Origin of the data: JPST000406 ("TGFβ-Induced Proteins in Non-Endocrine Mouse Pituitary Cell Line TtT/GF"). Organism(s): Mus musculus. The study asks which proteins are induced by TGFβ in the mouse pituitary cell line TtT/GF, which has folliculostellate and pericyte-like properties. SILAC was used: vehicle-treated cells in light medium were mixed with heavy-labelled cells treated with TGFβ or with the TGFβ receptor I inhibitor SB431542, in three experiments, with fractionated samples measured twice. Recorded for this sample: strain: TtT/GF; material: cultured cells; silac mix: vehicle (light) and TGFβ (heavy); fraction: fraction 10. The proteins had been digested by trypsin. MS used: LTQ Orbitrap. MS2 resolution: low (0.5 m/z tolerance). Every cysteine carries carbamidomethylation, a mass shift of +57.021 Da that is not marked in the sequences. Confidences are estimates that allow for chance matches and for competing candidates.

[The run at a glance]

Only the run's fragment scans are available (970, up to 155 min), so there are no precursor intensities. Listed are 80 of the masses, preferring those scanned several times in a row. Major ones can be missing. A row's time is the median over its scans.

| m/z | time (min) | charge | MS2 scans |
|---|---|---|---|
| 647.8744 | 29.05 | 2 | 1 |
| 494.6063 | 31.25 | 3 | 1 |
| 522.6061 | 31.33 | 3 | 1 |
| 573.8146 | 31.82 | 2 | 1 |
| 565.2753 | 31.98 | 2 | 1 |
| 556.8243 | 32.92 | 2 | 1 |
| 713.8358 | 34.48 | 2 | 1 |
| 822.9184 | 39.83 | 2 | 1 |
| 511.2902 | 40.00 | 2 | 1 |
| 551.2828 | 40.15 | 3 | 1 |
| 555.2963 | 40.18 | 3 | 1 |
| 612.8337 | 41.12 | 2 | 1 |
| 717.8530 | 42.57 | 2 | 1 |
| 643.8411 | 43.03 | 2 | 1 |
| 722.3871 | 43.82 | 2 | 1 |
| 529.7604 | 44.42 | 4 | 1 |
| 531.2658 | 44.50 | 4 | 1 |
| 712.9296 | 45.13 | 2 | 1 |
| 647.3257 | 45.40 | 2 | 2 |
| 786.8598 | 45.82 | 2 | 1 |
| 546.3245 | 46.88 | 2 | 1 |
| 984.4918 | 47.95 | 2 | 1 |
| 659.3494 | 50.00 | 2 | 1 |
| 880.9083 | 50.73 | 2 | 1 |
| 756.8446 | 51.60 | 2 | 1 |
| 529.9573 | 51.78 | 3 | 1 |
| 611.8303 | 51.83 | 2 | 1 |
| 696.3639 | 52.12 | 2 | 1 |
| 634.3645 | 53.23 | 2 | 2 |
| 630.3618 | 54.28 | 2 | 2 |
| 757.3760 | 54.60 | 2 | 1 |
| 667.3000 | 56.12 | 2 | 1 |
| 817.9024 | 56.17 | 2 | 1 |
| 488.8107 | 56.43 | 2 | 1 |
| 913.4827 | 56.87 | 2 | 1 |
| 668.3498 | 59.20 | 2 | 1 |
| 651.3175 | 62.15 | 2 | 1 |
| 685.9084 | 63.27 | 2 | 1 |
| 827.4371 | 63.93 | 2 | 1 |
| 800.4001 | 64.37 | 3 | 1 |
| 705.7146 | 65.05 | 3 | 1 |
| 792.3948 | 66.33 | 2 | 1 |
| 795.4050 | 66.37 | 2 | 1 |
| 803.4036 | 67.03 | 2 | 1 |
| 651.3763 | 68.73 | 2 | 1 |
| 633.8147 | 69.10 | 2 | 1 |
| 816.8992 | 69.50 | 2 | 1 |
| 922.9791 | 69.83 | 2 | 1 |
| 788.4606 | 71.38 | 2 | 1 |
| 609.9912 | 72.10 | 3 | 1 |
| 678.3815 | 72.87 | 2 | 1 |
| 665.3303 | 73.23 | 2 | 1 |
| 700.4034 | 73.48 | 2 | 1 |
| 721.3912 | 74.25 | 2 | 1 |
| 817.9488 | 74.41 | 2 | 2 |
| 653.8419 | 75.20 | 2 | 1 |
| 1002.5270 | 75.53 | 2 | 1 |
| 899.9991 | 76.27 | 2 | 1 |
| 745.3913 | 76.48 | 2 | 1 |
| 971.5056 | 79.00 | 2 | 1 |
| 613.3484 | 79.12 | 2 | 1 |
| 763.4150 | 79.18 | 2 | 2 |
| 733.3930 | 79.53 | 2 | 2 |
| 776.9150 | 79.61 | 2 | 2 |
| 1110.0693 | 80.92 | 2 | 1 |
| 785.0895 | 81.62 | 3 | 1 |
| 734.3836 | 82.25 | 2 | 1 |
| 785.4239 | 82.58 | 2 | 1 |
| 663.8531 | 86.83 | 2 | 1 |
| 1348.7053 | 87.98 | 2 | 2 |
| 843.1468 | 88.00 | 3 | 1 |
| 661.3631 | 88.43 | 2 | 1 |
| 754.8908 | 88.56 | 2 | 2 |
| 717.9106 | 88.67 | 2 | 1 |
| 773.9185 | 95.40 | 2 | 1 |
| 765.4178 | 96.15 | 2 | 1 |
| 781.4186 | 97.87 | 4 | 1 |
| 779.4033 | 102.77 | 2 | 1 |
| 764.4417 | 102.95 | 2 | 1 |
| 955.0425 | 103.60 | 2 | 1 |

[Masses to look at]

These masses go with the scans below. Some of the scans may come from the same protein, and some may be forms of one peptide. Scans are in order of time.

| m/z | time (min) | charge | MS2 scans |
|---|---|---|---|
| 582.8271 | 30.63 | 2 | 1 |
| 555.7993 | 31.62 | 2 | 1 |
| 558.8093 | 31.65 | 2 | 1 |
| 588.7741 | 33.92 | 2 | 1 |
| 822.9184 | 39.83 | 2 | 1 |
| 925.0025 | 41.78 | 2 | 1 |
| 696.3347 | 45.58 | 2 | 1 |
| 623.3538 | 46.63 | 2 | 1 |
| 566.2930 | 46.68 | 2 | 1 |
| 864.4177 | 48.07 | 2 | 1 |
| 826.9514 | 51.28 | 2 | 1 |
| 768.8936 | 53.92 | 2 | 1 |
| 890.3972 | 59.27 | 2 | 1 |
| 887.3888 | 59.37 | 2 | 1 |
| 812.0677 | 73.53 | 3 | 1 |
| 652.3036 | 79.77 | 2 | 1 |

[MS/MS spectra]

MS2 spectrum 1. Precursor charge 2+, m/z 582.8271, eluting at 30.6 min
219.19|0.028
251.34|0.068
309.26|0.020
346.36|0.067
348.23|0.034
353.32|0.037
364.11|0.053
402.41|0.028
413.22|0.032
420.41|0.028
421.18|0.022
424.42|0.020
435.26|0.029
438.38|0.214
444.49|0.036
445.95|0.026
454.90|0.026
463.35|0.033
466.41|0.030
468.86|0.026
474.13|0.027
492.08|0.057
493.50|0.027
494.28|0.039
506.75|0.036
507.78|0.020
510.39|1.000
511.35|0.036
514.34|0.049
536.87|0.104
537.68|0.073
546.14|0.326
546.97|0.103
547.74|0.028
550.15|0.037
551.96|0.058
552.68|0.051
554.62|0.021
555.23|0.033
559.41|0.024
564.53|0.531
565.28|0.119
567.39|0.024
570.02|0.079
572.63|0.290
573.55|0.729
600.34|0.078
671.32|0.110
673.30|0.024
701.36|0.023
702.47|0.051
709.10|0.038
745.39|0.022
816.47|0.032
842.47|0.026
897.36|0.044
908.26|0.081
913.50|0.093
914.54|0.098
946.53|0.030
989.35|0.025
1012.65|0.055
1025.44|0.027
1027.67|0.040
Potential peptides:
#1 HLLVHAPEDK[Label:13C(6)] | firm
Fragment assignments: 494.28 = y4 | 565.28 = y5 | 702.47 = y6 | 914.54 = y8 | 1027.67 = y9 | 364.11 = b3 | 463.35 = b4 | 600.34 = b5 | 671.32 = b6 | 1012.65 = b9 | 346.36 = b3-H2O | 435.26 = a4 | 573.55 = precursor-H2O^2

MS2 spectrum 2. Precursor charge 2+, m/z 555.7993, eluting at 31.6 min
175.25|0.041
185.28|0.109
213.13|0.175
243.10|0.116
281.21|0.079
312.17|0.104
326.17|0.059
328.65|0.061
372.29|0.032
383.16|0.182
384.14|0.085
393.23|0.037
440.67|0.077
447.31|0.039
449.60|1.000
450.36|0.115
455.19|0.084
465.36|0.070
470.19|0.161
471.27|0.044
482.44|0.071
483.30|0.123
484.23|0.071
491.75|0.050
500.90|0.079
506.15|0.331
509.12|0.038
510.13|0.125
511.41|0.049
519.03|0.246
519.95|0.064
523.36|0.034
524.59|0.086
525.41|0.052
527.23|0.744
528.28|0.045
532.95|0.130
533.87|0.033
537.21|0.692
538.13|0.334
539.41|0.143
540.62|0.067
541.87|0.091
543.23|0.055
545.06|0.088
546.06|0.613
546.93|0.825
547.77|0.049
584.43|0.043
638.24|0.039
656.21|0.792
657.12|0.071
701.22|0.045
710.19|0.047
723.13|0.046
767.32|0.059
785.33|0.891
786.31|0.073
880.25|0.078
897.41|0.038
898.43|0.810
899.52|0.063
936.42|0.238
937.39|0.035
Potential peptides:
#1 VLLEEGSAHR | firm
Fragment assignments: 312.17 = y2 | 383.16 = y3 | 470.19 = y4 | 527.23 = y5 | 656.21 = y6 | 328.65 = y6^2 | 785.33 = y7 | 393.23 = y7^2 | 898.43 = y8 | 449.60 = y8^2 | 506.15 = y9^2 | 213.13 = b2 | 326.17 = b3 | 455.19 = b4 | 584.43 = b5 | 936.42 = b9 | 509.12 = y5-H2O | 510.13 = y5-NH3 | 638.24 = y6-H2O | 767.32 = y7-H2O | 185.28 = a2 | 546.93 = precursor-H2O^2 | 471.27 = y4 13C | 528.28 = y5 13C | 657.12 = y6 13C | 786.31 = y7 13C | 899.52 = y8 13C | 937.39 = b9 13C

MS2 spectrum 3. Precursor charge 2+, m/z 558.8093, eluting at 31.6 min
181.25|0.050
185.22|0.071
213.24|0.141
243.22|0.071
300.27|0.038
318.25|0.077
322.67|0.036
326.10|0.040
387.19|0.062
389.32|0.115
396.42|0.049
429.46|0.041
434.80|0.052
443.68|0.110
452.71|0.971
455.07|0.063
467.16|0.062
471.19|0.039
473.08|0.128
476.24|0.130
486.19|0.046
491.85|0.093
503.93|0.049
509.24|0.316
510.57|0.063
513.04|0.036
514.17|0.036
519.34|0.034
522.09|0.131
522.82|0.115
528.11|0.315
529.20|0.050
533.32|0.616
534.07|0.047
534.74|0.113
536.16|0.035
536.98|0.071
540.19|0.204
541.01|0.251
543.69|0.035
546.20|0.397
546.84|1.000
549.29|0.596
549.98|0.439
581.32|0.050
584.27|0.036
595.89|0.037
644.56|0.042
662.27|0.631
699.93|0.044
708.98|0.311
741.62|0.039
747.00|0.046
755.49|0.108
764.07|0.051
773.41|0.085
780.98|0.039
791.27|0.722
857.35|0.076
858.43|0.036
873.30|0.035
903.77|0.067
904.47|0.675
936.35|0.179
Against scan 2, this peptide measures about 6.02 Da heavier. The peaks in common include scan 2's b2, b3, b5 and b9. Shifted by that mass: that scan's y2 to 318.25, y3 to 389.32, y4 to 476.24, y5 to 533.32, y6 to 662.27.
Potential peptides:
#1 VLLEEGSAHR[Label:13C(6)] | firm
Fragment assignments: 181.25 = y1 | 318.25 = y2 | 389.32 = y3 | 476.24 = y4 | 533.32 = y5 | 662.27 = y6 | 791.27 = y7 | 904.47 = y8 | 452.71 = y8^2 | 509.24 = y9^2 | 213.24 = b2 | 326.10 = b3 | 584.27 = b5 | 936.35 = b9 | 300.27 = y2-H2O | 773.41 = y7-H2O | 443.68 = y8-H2O^2 | 185.22 = a2 | 549.98 = precursor-H2O^2

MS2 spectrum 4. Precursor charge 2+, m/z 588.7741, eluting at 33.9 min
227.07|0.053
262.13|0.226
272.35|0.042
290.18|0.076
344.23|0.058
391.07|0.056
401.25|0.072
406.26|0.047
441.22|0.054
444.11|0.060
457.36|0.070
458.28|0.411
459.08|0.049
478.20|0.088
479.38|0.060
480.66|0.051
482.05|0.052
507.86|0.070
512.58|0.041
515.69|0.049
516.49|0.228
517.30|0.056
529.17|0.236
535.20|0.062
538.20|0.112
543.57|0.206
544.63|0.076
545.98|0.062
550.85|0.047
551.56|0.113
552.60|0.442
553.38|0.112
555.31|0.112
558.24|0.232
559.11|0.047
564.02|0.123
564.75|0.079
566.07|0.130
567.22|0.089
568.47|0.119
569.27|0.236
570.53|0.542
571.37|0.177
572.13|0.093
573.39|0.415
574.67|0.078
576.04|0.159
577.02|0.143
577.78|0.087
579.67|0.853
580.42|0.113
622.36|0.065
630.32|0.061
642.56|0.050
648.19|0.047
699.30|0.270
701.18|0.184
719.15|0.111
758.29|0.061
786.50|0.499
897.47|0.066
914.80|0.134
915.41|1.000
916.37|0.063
Potential peptides:
#1 TCESLGAGGYR[Label:13C(6)] | firm
Fragment assignments: 344.23 = y2 | 401.25 = y3 | 458.28 = y4 | 529.17 = y5 | 699.30 = y7 | 786.50 = y8 | 915.41 = y9 | 538.20 = y10^2 | 262.13 = b2 | 391.07 = b3 | 478.20 = b4 | 648.19 = b6 | 719.15 = b7 | 441.22 = y4-NH3 | 569.27 = y6-NH3 | 897.47 = y9-H2O | 630.32 = b6-H2O | 701.18 = b7-H2O | 758.29 = b8-H2O | 579.67 = precursor-H2O^2 | 459.08 = y4 13C | 916.37 = y9 13C

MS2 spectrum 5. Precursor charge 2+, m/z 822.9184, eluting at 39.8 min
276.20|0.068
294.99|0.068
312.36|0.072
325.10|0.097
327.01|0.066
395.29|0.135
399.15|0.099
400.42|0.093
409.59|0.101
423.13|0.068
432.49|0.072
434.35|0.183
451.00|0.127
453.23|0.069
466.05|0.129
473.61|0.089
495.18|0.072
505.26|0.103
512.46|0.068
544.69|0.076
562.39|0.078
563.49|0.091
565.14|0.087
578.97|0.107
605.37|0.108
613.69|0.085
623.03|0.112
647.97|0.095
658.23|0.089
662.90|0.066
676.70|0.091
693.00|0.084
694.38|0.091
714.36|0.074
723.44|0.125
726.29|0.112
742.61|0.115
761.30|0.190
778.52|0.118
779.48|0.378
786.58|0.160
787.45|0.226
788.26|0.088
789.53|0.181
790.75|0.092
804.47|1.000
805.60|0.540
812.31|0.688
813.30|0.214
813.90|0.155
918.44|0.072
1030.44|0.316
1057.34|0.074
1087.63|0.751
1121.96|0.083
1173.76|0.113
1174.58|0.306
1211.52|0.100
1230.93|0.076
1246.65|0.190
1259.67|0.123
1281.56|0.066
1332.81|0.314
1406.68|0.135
Potential peptides:
#1 AGAISASGPELEGAGHSK[Label:13C(6)] | firm
Fragment assignments: 434.35 = y4 | 505.26 = y5 | 562.39 = y6 | 804.47 = y8 | 1030.44 = y10 | 1087.63 = y11 | 1174.58 = y12 | 1332.81 = y14 | 723.44 = y15^2 | 400.42 = b5 | 1211.52 = b14 | 714.36 = y15-H2O^2 | 453.23 = b6-H2O | 694.38 = b9-H2O | 787.45 = y8-NH3 or y17^2 | 813.90 = precursor-H2O^2 | 805.60 = y8 13C

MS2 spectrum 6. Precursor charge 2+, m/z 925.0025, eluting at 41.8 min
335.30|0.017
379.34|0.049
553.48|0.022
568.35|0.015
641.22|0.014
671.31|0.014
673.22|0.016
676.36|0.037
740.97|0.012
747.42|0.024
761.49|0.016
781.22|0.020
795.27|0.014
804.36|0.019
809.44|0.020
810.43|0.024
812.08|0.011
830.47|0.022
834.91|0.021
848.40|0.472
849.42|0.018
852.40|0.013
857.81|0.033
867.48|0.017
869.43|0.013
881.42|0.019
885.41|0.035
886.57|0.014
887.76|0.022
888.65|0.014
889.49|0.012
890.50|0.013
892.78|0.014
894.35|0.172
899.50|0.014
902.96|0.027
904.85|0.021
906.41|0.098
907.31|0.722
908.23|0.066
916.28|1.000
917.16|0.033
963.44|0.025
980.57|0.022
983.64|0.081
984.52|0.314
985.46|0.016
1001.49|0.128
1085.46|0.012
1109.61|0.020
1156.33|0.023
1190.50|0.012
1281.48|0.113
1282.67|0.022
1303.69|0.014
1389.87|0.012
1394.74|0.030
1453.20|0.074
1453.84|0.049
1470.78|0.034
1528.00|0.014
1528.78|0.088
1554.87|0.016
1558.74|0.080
Potential peptides:
#1 QR[Label:13C(6)]PASLVQDTAPAETPR[Label:13C(6)] | firm
Fragment assignments: 379.34 = y3 | 676.36 = y6 | 747.42 = y7 | 848.40 = y8 | 963.44 = y9 | 1558.74 = y15 | 1001.49 = b9 | 1470.78 = b14 | 834.91 = b16^2 | 830.47 = y8-H2O | 983.64 = b9-H2O | 984.52 = b9-NH3 | 1453.84 = b14-NH3 | 916.28 = precursor-H2O^2 | 849.42 = y8 13C | 985.46 = b9-NH3 13C

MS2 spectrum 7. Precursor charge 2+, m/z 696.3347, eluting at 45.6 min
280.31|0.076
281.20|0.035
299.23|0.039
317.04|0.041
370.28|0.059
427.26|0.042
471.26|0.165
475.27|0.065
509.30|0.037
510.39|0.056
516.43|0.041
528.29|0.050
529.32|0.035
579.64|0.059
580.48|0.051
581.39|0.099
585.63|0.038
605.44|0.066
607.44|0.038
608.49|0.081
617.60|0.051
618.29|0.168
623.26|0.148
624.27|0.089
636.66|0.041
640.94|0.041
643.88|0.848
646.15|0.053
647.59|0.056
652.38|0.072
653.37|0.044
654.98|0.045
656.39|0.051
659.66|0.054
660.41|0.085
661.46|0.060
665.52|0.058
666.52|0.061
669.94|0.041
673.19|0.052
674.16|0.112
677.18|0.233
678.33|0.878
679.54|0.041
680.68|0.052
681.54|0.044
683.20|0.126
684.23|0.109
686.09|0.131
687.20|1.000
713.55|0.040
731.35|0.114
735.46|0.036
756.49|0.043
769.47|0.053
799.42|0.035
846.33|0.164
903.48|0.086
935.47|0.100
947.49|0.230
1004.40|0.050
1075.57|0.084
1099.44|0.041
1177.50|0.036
Potential peptides:
#1 TGGTQTDLFTCGK[Label:13C(6)] | firm
Fragment assignments: 370.28 = y3 | 471.26 = y4 | 618.29 = y5 | 731.35 = y6 | 846.33 = y7 | 947.49 = y8 | 1075.57 = y9 | 317.04 = b4 | 608.49 = y11-H2O^2 | 299.23 = b4-H2O | 427.26 = b5-H2O | 528.29 = b6-H2O | 903.48 = b9-H2O | 1004.40 = b10-H2O | 687.20 = precursor-H2O^2

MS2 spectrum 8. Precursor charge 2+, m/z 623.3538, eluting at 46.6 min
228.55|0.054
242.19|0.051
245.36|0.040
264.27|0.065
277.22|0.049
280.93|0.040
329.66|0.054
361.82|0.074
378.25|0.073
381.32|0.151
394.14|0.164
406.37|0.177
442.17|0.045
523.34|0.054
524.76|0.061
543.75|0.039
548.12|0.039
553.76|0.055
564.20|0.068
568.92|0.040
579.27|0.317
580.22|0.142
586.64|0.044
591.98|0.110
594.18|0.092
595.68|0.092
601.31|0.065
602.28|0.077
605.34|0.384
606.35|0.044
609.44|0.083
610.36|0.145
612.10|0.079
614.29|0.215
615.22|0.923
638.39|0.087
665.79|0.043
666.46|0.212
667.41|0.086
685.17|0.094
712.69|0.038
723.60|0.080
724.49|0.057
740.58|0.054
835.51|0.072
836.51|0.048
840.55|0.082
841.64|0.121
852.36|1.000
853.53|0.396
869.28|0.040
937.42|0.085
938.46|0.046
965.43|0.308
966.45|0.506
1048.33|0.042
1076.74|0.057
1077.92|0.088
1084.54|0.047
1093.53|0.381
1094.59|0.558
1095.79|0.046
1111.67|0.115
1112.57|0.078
Potential peptides:
#1 R[Label:13C(6)]NEFLGELQK[Label:13C(6)] | firm
Fragment assignments: 280.93 = y2 | 394.14 = y3 | 523.34 = y4 | 840.55 = y7 | 277.22 = b2 | 406.37 = b3 | 666.46 = b5 | 852.36 = b7 | 965.43 = b8 | 1093.53 = b9 | 378.25 = a3 | 638.39 = a5 | 937.42 = a8 | 614.29 = precursor-H2O^2 | 615.22 = precursor-NH3^2 | 667.41 = b5 13C | 853.53 = b7 13C

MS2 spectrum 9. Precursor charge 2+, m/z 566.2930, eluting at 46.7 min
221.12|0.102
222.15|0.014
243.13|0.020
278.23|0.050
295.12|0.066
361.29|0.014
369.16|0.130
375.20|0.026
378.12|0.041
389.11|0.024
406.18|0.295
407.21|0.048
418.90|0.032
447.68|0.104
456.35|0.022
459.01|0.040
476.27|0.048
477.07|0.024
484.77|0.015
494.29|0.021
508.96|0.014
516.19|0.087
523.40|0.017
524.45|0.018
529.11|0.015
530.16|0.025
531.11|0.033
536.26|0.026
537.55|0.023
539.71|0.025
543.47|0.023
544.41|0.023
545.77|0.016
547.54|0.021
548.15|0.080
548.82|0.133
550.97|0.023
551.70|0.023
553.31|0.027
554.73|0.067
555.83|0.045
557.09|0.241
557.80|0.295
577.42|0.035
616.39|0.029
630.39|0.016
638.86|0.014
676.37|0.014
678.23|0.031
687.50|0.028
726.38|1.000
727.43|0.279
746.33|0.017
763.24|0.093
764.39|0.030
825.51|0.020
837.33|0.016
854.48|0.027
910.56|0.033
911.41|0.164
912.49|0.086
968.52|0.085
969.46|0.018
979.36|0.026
Potential peptides:
#1 YGGQPLFSEK[Label:13C(6)] | firm
Fragment assignments: 369.16 = y3 | 516.19 = y4 | 726.38 = y6 | 854.48 = y7 | 911.41 = y8 | 456.35 = y8^2 | 968.52 = y9 | 221.12 = b2 | 278.23 = b3 | 406.18 = b4 | 616.39 = b6 | 763.24 = b7 | 979.36 = b9 | 389.11 = b4-NH3 | 378.12 = a4 | 557.09 = precursor-H2O^2 | 407.21 = b4 13C | 727.43 = y6 13C | 764.39 = b7 13C | 912.49 = y8 13C | 969.46 = y9 13C

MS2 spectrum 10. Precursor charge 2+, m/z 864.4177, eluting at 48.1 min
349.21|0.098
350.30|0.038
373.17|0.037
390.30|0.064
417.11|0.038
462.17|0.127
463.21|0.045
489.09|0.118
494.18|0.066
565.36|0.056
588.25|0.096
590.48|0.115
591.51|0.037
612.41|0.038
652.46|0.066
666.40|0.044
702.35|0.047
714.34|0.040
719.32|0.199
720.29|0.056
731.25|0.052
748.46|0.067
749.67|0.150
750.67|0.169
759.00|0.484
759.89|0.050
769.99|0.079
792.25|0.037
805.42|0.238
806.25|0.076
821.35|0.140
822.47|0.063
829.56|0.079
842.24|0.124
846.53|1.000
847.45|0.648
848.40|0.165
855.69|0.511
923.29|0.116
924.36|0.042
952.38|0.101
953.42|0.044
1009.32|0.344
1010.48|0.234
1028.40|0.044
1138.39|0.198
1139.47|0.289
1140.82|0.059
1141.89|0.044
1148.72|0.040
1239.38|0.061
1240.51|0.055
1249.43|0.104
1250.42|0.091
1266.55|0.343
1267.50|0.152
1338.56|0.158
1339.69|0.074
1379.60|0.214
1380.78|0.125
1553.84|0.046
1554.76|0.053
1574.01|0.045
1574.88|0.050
Potential peptides: none found

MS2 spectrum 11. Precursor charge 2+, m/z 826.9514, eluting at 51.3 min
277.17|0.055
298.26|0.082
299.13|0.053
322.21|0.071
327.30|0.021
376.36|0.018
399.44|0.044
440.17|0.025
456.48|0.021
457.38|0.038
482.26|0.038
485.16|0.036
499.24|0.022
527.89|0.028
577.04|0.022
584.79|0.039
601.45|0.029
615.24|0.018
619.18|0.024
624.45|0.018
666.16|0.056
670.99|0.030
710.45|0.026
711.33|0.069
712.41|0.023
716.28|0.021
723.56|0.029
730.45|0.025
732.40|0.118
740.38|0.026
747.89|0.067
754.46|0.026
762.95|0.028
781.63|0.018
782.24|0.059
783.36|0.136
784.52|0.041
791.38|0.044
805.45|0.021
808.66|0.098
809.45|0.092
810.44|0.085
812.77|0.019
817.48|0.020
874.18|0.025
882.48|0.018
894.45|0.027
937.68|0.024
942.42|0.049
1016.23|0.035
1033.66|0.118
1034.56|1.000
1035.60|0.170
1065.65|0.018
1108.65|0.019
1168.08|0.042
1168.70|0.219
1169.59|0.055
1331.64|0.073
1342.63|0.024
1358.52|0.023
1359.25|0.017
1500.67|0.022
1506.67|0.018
Potential peptides:
#1 SAYYK[Label:13C(6)]PLLSAEEAAK[Label:13C(6)] | firm
Fragment assignments: 624.45 = y6 | 711.33 = y7 | 937.68 = y9 | 1034.56 = y10 | 1168.70 = y11 | 584.79 = y11^2 | 1331.64 = y12 | 747.89 = y13^2 | 783.36 = y14^2 | 322.21 = b3 | 485.16 = b4 | 619.18 = b5 | 716.28 = b6 | 942.42 = b8 | 1358.52 = b12 | 1500.67 = b14 | 277.17 = y3-H2O | 601.45 = b5-H2O | 712.41 = y7 13C | 1035.60 = y10 13C | 1169.59 = y11 13C

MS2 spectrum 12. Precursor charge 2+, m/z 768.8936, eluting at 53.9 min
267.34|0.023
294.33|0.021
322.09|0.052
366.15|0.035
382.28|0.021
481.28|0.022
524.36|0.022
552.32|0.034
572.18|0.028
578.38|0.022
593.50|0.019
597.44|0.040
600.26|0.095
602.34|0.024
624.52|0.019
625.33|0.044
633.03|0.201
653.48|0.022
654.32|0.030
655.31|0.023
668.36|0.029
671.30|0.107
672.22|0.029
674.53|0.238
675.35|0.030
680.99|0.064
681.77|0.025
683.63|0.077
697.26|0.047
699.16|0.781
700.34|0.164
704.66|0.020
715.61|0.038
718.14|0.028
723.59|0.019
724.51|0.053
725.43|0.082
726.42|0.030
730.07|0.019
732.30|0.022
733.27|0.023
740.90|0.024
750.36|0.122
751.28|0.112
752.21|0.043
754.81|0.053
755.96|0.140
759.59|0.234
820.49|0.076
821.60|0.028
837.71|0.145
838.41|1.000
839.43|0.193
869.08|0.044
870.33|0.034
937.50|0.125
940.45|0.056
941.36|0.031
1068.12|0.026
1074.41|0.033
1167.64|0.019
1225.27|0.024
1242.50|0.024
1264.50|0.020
Potential peptides:
#1 FADEHVPGSPFTVK[Label:13C(6)] | good
Fragment assignments: 597.44 = y5 | 838.41 = y8 | 937.50 = y9 | 602.34 = y11^2 | 600.26 = b5 | 699.16 = b6 | 940.45 = b9 | 820.49 = y8-H2O | 572.18 = a5 | 671.30 = a6 | 759.59 = precursor-H2O^2 | 700.34 = b6 13C | 821.60 = y8-H2O 13C | 839.43 = y8 13C | 941.36 = b9 13C

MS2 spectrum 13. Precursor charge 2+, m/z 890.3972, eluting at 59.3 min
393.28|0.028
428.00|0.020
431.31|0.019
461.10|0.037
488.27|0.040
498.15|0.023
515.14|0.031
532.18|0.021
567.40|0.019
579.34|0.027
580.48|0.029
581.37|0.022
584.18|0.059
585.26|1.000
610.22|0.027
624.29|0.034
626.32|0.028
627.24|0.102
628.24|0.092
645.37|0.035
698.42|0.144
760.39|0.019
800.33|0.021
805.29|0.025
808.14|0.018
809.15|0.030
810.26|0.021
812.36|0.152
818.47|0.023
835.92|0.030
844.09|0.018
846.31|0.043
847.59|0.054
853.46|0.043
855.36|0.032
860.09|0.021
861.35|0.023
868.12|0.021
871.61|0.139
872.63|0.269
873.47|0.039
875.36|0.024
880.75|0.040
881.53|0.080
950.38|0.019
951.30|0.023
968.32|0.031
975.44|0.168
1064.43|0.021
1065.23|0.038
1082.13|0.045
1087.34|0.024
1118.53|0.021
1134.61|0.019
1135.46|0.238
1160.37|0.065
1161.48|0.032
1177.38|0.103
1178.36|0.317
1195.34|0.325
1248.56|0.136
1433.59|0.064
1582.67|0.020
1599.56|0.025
Potential peptides:
#1 CGEGQLCYNLPGSYR[Label:13C(6)] | firm
Fragment assignments: 431.31 = y3 | 585.26 = y5 | 698.42 = y6 | 812.36 = y7 | 975.44 = y8 | 1135.46 = y9 | 1248.56 = y10 | 1433.59 = y12 | 532.18 = b5 | 805.29 = b7 | 968.32 = b8 | 1195.34 = b10 | 1599.56 = b14 | 1118.53 = y9-NH3 | 515.14 = b5-NH3 | 627.24 = b6-H2O | 950.38 = b8-H2O | 951.30 = b8-NH3 | 1064.43 = b9-H2O | 1065.23 = b9-NH3 | 1177.38 = b10-H2O | 1178.36 = b10-NH3 | 1582.67 = b14-NH3

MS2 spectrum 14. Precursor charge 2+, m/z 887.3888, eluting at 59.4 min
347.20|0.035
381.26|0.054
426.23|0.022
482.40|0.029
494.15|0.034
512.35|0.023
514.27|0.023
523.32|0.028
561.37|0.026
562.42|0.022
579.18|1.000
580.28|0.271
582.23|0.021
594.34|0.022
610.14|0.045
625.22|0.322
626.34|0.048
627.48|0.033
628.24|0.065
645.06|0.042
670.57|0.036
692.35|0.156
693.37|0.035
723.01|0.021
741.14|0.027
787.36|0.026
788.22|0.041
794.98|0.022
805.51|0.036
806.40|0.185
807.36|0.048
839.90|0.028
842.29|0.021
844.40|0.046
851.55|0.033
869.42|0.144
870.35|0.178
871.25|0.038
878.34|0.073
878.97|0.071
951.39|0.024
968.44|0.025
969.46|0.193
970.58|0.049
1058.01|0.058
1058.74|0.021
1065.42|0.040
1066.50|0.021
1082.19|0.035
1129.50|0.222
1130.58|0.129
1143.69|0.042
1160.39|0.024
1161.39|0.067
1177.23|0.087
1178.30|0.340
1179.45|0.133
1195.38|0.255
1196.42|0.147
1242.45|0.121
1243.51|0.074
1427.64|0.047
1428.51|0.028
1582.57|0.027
Against scan 13, this peptide measures about 6.02 Da lighter. Shared peaks include scan 13's b8 and b10. Shifted by that mass: that scan's y5 to 579.18, y6 to 692.35, y7 to 806.40, y8 to 969.46, y9 to 1129.50.
Potential peptides:
#1 CGEGQLCYNLPGSYR | firm
Fragment assignments: 579.18 = y5 | 692.35 = y6 | 806.40 = y7 | 969.46 = y8 | 1129.50 = y9 | 1242.45 = y10 | 1427.64 = y12 | 347.20 = b3 | 968.44 = b8 | 1195.38 = b10 | 514.27 = b5-H2O | 628.24 = b6-NH3 | 787.36 = b7-H2O | 788.22 = b7-NH3 | 1065.42 = b9-NH3 | 1582.57 = b14-NH3 | 878.34 = precursor-H2O^2 | 580.28 = y5 13C | 693.37 = y6 13C | 970.58 = y8 13C | 1066.50 = b9-NH3 13C | 1130.58 = y9 13C | 1196.42 = b10 13C | 1243.51 = y10 13C | 1428.51 = y12 13C

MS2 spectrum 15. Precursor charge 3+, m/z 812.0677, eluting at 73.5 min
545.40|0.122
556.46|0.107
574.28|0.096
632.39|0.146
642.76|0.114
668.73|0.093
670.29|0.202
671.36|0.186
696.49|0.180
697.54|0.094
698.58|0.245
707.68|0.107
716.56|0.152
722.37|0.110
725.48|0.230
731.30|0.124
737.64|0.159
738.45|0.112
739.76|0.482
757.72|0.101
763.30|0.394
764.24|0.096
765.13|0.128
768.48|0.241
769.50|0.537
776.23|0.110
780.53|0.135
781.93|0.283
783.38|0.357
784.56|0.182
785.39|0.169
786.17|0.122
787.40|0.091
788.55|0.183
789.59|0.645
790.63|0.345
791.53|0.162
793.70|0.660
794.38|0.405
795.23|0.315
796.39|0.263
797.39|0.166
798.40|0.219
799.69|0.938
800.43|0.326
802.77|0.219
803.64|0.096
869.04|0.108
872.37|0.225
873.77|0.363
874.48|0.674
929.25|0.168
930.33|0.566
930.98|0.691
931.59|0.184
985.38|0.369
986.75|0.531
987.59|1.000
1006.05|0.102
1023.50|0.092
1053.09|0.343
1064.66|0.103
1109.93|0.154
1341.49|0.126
Potential peptides:
#1 AGSNMLLIGVHGPTTPCEEVSMK[Label:13C(6)] | firm
Fragment assignments: 985.38 = y8 | 642.76 = y11^2 | 1341.49 = y12 | 739.76 = y13^2 | 789.59 = y14^2 | 874.48 = y16^2 | 930.98 = y17^2 | 987.59 = y18^2 | 1053.09 = y19^2 | 1109.93 = y20^2 | 769.50 = y21^3 | 788.55 = y22^3 | 574.28 = b6 | 800.43 = b8 | 725.48 = b15^2 | 670.29 = b7-NH3 | 716.56 = b15-H2O^2 | 765.13 = b16-H2O^2

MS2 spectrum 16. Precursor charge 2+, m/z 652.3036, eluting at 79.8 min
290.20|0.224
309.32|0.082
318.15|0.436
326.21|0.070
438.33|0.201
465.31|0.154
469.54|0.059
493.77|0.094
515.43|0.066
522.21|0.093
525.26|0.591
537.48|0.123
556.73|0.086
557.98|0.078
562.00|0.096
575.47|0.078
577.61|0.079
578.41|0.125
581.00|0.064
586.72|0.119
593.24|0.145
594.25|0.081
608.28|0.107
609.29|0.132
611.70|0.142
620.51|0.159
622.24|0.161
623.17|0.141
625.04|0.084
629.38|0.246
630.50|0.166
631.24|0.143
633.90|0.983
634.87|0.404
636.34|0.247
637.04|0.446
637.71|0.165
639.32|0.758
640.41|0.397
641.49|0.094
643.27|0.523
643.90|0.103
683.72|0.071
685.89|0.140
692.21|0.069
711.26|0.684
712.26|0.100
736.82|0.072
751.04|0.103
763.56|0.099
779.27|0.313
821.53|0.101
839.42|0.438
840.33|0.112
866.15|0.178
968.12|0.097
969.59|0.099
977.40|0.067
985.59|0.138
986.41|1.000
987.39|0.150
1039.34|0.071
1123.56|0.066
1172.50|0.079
Potential peptides:
#1 MWFQWSEQR[Label:13C(6)] | firm
Fragment assignments: 309.32 = y2 | 438.33 = y3 | 525.26 = y4 | 711.26 = y5 | 839.42 = y6 | 986.41 = y7 | 493.77 = y7^2 | 1172.50 = y8 | 586.72 = y8^2 | 318.15 = b2 | 465.31 = b3 | 593.24 = b4 | 779.27 = b5 | 1123.56 = b8 | 977.40 = b7-H2O | 290.20 = a2 | 643.27 = precursor-H2O^2 | 712.26 = y5 13C | 840.33 = y6 13C | 987.39 = y7 13C

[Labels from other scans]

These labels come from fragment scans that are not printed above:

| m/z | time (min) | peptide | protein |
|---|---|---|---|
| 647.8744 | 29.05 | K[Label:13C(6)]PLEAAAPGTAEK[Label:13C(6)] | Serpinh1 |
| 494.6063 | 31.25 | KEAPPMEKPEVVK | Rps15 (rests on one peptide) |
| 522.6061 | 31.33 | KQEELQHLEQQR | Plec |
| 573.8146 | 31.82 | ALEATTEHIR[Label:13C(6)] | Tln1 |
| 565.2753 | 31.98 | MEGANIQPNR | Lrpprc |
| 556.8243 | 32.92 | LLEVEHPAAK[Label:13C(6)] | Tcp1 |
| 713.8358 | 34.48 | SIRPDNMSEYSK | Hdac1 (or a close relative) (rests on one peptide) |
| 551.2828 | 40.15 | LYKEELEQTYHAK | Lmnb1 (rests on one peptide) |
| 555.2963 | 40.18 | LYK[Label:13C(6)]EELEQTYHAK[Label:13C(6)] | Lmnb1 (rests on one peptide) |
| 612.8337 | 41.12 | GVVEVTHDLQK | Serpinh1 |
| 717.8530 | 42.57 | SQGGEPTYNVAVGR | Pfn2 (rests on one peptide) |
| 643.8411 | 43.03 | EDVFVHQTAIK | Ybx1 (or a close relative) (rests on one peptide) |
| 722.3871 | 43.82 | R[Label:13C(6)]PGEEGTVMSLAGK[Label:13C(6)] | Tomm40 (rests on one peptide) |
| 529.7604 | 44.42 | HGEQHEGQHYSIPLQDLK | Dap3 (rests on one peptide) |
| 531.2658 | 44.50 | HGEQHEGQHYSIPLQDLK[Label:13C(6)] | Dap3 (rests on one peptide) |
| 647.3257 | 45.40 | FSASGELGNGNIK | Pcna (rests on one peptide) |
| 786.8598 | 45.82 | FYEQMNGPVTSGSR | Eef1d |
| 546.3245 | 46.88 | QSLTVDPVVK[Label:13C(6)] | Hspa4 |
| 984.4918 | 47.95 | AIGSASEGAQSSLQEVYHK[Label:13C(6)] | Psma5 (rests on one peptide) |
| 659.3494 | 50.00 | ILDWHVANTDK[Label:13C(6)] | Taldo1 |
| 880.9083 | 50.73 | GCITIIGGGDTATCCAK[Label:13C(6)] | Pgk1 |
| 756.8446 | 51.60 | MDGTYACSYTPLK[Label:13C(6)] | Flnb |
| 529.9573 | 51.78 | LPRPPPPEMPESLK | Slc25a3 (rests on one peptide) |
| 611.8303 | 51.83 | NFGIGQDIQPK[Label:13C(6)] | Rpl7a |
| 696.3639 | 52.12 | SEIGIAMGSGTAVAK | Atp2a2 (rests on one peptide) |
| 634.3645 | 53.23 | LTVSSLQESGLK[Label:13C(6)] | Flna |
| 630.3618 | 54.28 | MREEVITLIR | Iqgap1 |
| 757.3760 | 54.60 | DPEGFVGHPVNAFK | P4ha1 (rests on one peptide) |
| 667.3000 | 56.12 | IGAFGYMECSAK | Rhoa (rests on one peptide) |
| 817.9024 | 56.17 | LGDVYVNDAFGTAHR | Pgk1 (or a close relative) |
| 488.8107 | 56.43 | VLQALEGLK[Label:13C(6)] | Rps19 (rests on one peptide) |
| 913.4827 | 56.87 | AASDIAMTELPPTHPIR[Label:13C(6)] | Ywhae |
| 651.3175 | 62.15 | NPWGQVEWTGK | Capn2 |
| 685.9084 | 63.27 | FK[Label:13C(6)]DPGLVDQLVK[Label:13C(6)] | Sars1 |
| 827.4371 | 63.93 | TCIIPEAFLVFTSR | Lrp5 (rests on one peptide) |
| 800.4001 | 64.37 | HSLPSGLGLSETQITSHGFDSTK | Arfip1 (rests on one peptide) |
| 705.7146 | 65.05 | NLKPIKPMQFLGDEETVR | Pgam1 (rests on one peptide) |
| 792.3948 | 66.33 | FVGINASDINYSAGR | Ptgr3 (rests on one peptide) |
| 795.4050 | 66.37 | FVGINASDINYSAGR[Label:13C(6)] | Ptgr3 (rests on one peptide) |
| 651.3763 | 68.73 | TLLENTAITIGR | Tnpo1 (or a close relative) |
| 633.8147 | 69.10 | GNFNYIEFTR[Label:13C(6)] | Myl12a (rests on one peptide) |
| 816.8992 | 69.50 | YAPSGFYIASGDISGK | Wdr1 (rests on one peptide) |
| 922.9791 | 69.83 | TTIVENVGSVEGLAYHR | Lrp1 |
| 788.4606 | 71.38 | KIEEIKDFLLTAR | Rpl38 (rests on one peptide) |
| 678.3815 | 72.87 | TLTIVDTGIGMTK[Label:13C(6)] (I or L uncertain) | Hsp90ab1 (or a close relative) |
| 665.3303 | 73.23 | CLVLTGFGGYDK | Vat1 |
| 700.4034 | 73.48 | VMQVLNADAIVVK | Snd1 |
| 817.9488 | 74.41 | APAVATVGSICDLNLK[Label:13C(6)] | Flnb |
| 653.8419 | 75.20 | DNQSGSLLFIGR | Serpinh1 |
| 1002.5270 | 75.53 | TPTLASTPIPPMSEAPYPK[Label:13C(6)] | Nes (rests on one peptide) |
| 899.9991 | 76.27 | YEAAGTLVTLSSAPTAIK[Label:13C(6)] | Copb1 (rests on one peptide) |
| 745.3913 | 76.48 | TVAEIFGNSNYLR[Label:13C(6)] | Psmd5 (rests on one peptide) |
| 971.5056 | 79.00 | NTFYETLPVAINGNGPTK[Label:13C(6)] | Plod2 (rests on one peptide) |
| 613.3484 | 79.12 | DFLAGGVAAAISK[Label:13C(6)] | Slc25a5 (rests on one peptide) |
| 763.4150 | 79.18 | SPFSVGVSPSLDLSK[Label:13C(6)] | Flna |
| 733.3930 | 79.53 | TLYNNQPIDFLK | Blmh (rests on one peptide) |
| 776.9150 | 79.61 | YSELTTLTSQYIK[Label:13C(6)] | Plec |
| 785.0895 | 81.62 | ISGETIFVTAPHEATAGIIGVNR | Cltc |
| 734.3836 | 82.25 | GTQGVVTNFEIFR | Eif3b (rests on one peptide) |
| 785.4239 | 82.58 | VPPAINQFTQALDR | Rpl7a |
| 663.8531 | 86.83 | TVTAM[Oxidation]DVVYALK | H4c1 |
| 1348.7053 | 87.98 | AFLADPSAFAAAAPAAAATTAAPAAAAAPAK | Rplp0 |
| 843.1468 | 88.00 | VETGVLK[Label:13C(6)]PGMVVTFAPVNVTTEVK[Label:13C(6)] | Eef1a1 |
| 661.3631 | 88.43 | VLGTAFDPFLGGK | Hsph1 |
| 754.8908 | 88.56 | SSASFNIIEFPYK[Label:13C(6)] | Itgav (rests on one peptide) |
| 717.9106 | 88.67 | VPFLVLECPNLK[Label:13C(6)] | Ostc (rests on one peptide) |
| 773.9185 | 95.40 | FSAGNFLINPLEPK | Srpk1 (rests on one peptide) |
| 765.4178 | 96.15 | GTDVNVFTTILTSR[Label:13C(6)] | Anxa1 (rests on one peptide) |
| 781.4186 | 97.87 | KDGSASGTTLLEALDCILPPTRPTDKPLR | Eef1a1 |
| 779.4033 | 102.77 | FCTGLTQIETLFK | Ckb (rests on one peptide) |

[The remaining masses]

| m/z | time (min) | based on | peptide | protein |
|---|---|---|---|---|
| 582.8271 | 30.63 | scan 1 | HLLVHAPEDK[Label:13C(6)] | Acly |
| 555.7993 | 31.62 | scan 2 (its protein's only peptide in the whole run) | VLLEEGSAHR | Ubl4a (rests on one peptide) |
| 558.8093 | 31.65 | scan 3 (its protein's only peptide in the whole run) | VLLEEGSAHR[Label:13C(6)] | Ubl4a (rests on one peptide) |
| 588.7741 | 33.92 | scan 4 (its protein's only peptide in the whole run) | TCESLGAGGYR[Label:13C(6)] | Hspg2 (rests on one peptide) |
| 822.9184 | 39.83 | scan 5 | AGAISASGPELEGAGHSK[Label:13C(6)] | Ahnak |
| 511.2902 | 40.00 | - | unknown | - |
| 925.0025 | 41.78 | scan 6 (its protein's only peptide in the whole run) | QR[Label:13C(6)]PASLVQDTAPAETPR[Label:13C(6)] | Hmox1 (rests on one peptide) |
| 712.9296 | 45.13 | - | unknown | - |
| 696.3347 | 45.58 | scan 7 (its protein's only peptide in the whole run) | TGGTQTDLFTCGK[Label:13C(6)] | Tcea1 (rests on one peptide) |
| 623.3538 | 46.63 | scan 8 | R[Label:13C(6)]NEFLGELQK[Label:13C(6)] | Septin6 (or a close relative) |
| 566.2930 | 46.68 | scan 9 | YGGQPLFSEK[Label:13C(6)] | Hnrnpul2 |
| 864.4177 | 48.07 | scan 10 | unknown | - |
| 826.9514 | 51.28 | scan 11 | SAYYK[Label:13C(6)]PLLSAEEAAK[Label:13C(6)] | Snd1 |
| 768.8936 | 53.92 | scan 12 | FADEHVPGSPFTVK[Label:13C(6)] | Flnb |
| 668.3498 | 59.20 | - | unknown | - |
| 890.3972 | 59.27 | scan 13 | CGEGQLCYNLPGSYR[Label:13C(6)] | Fbln2 |
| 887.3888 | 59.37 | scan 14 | CGEGQLCYNLPGSYR | Fbln2 |
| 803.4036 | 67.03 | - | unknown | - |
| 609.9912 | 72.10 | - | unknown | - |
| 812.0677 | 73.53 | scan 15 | AGSNMLLIGVHGPTTPCEEVSMK[Label:13C(6)] | Flnb |
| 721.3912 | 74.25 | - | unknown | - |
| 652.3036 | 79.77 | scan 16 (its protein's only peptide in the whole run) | MWFQWSEQR[Label:13C(6)] | Surf4 (rests on one peptide) |
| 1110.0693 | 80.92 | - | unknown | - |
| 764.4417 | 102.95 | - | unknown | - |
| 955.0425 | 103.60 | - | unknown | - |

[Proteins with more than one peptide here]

- Scans 12 and 15: 2 peptides of Filamin-B (Flnb, Q80X90). These scans cover residues 2075-2088 and 2540-2562 of its 2602 residues.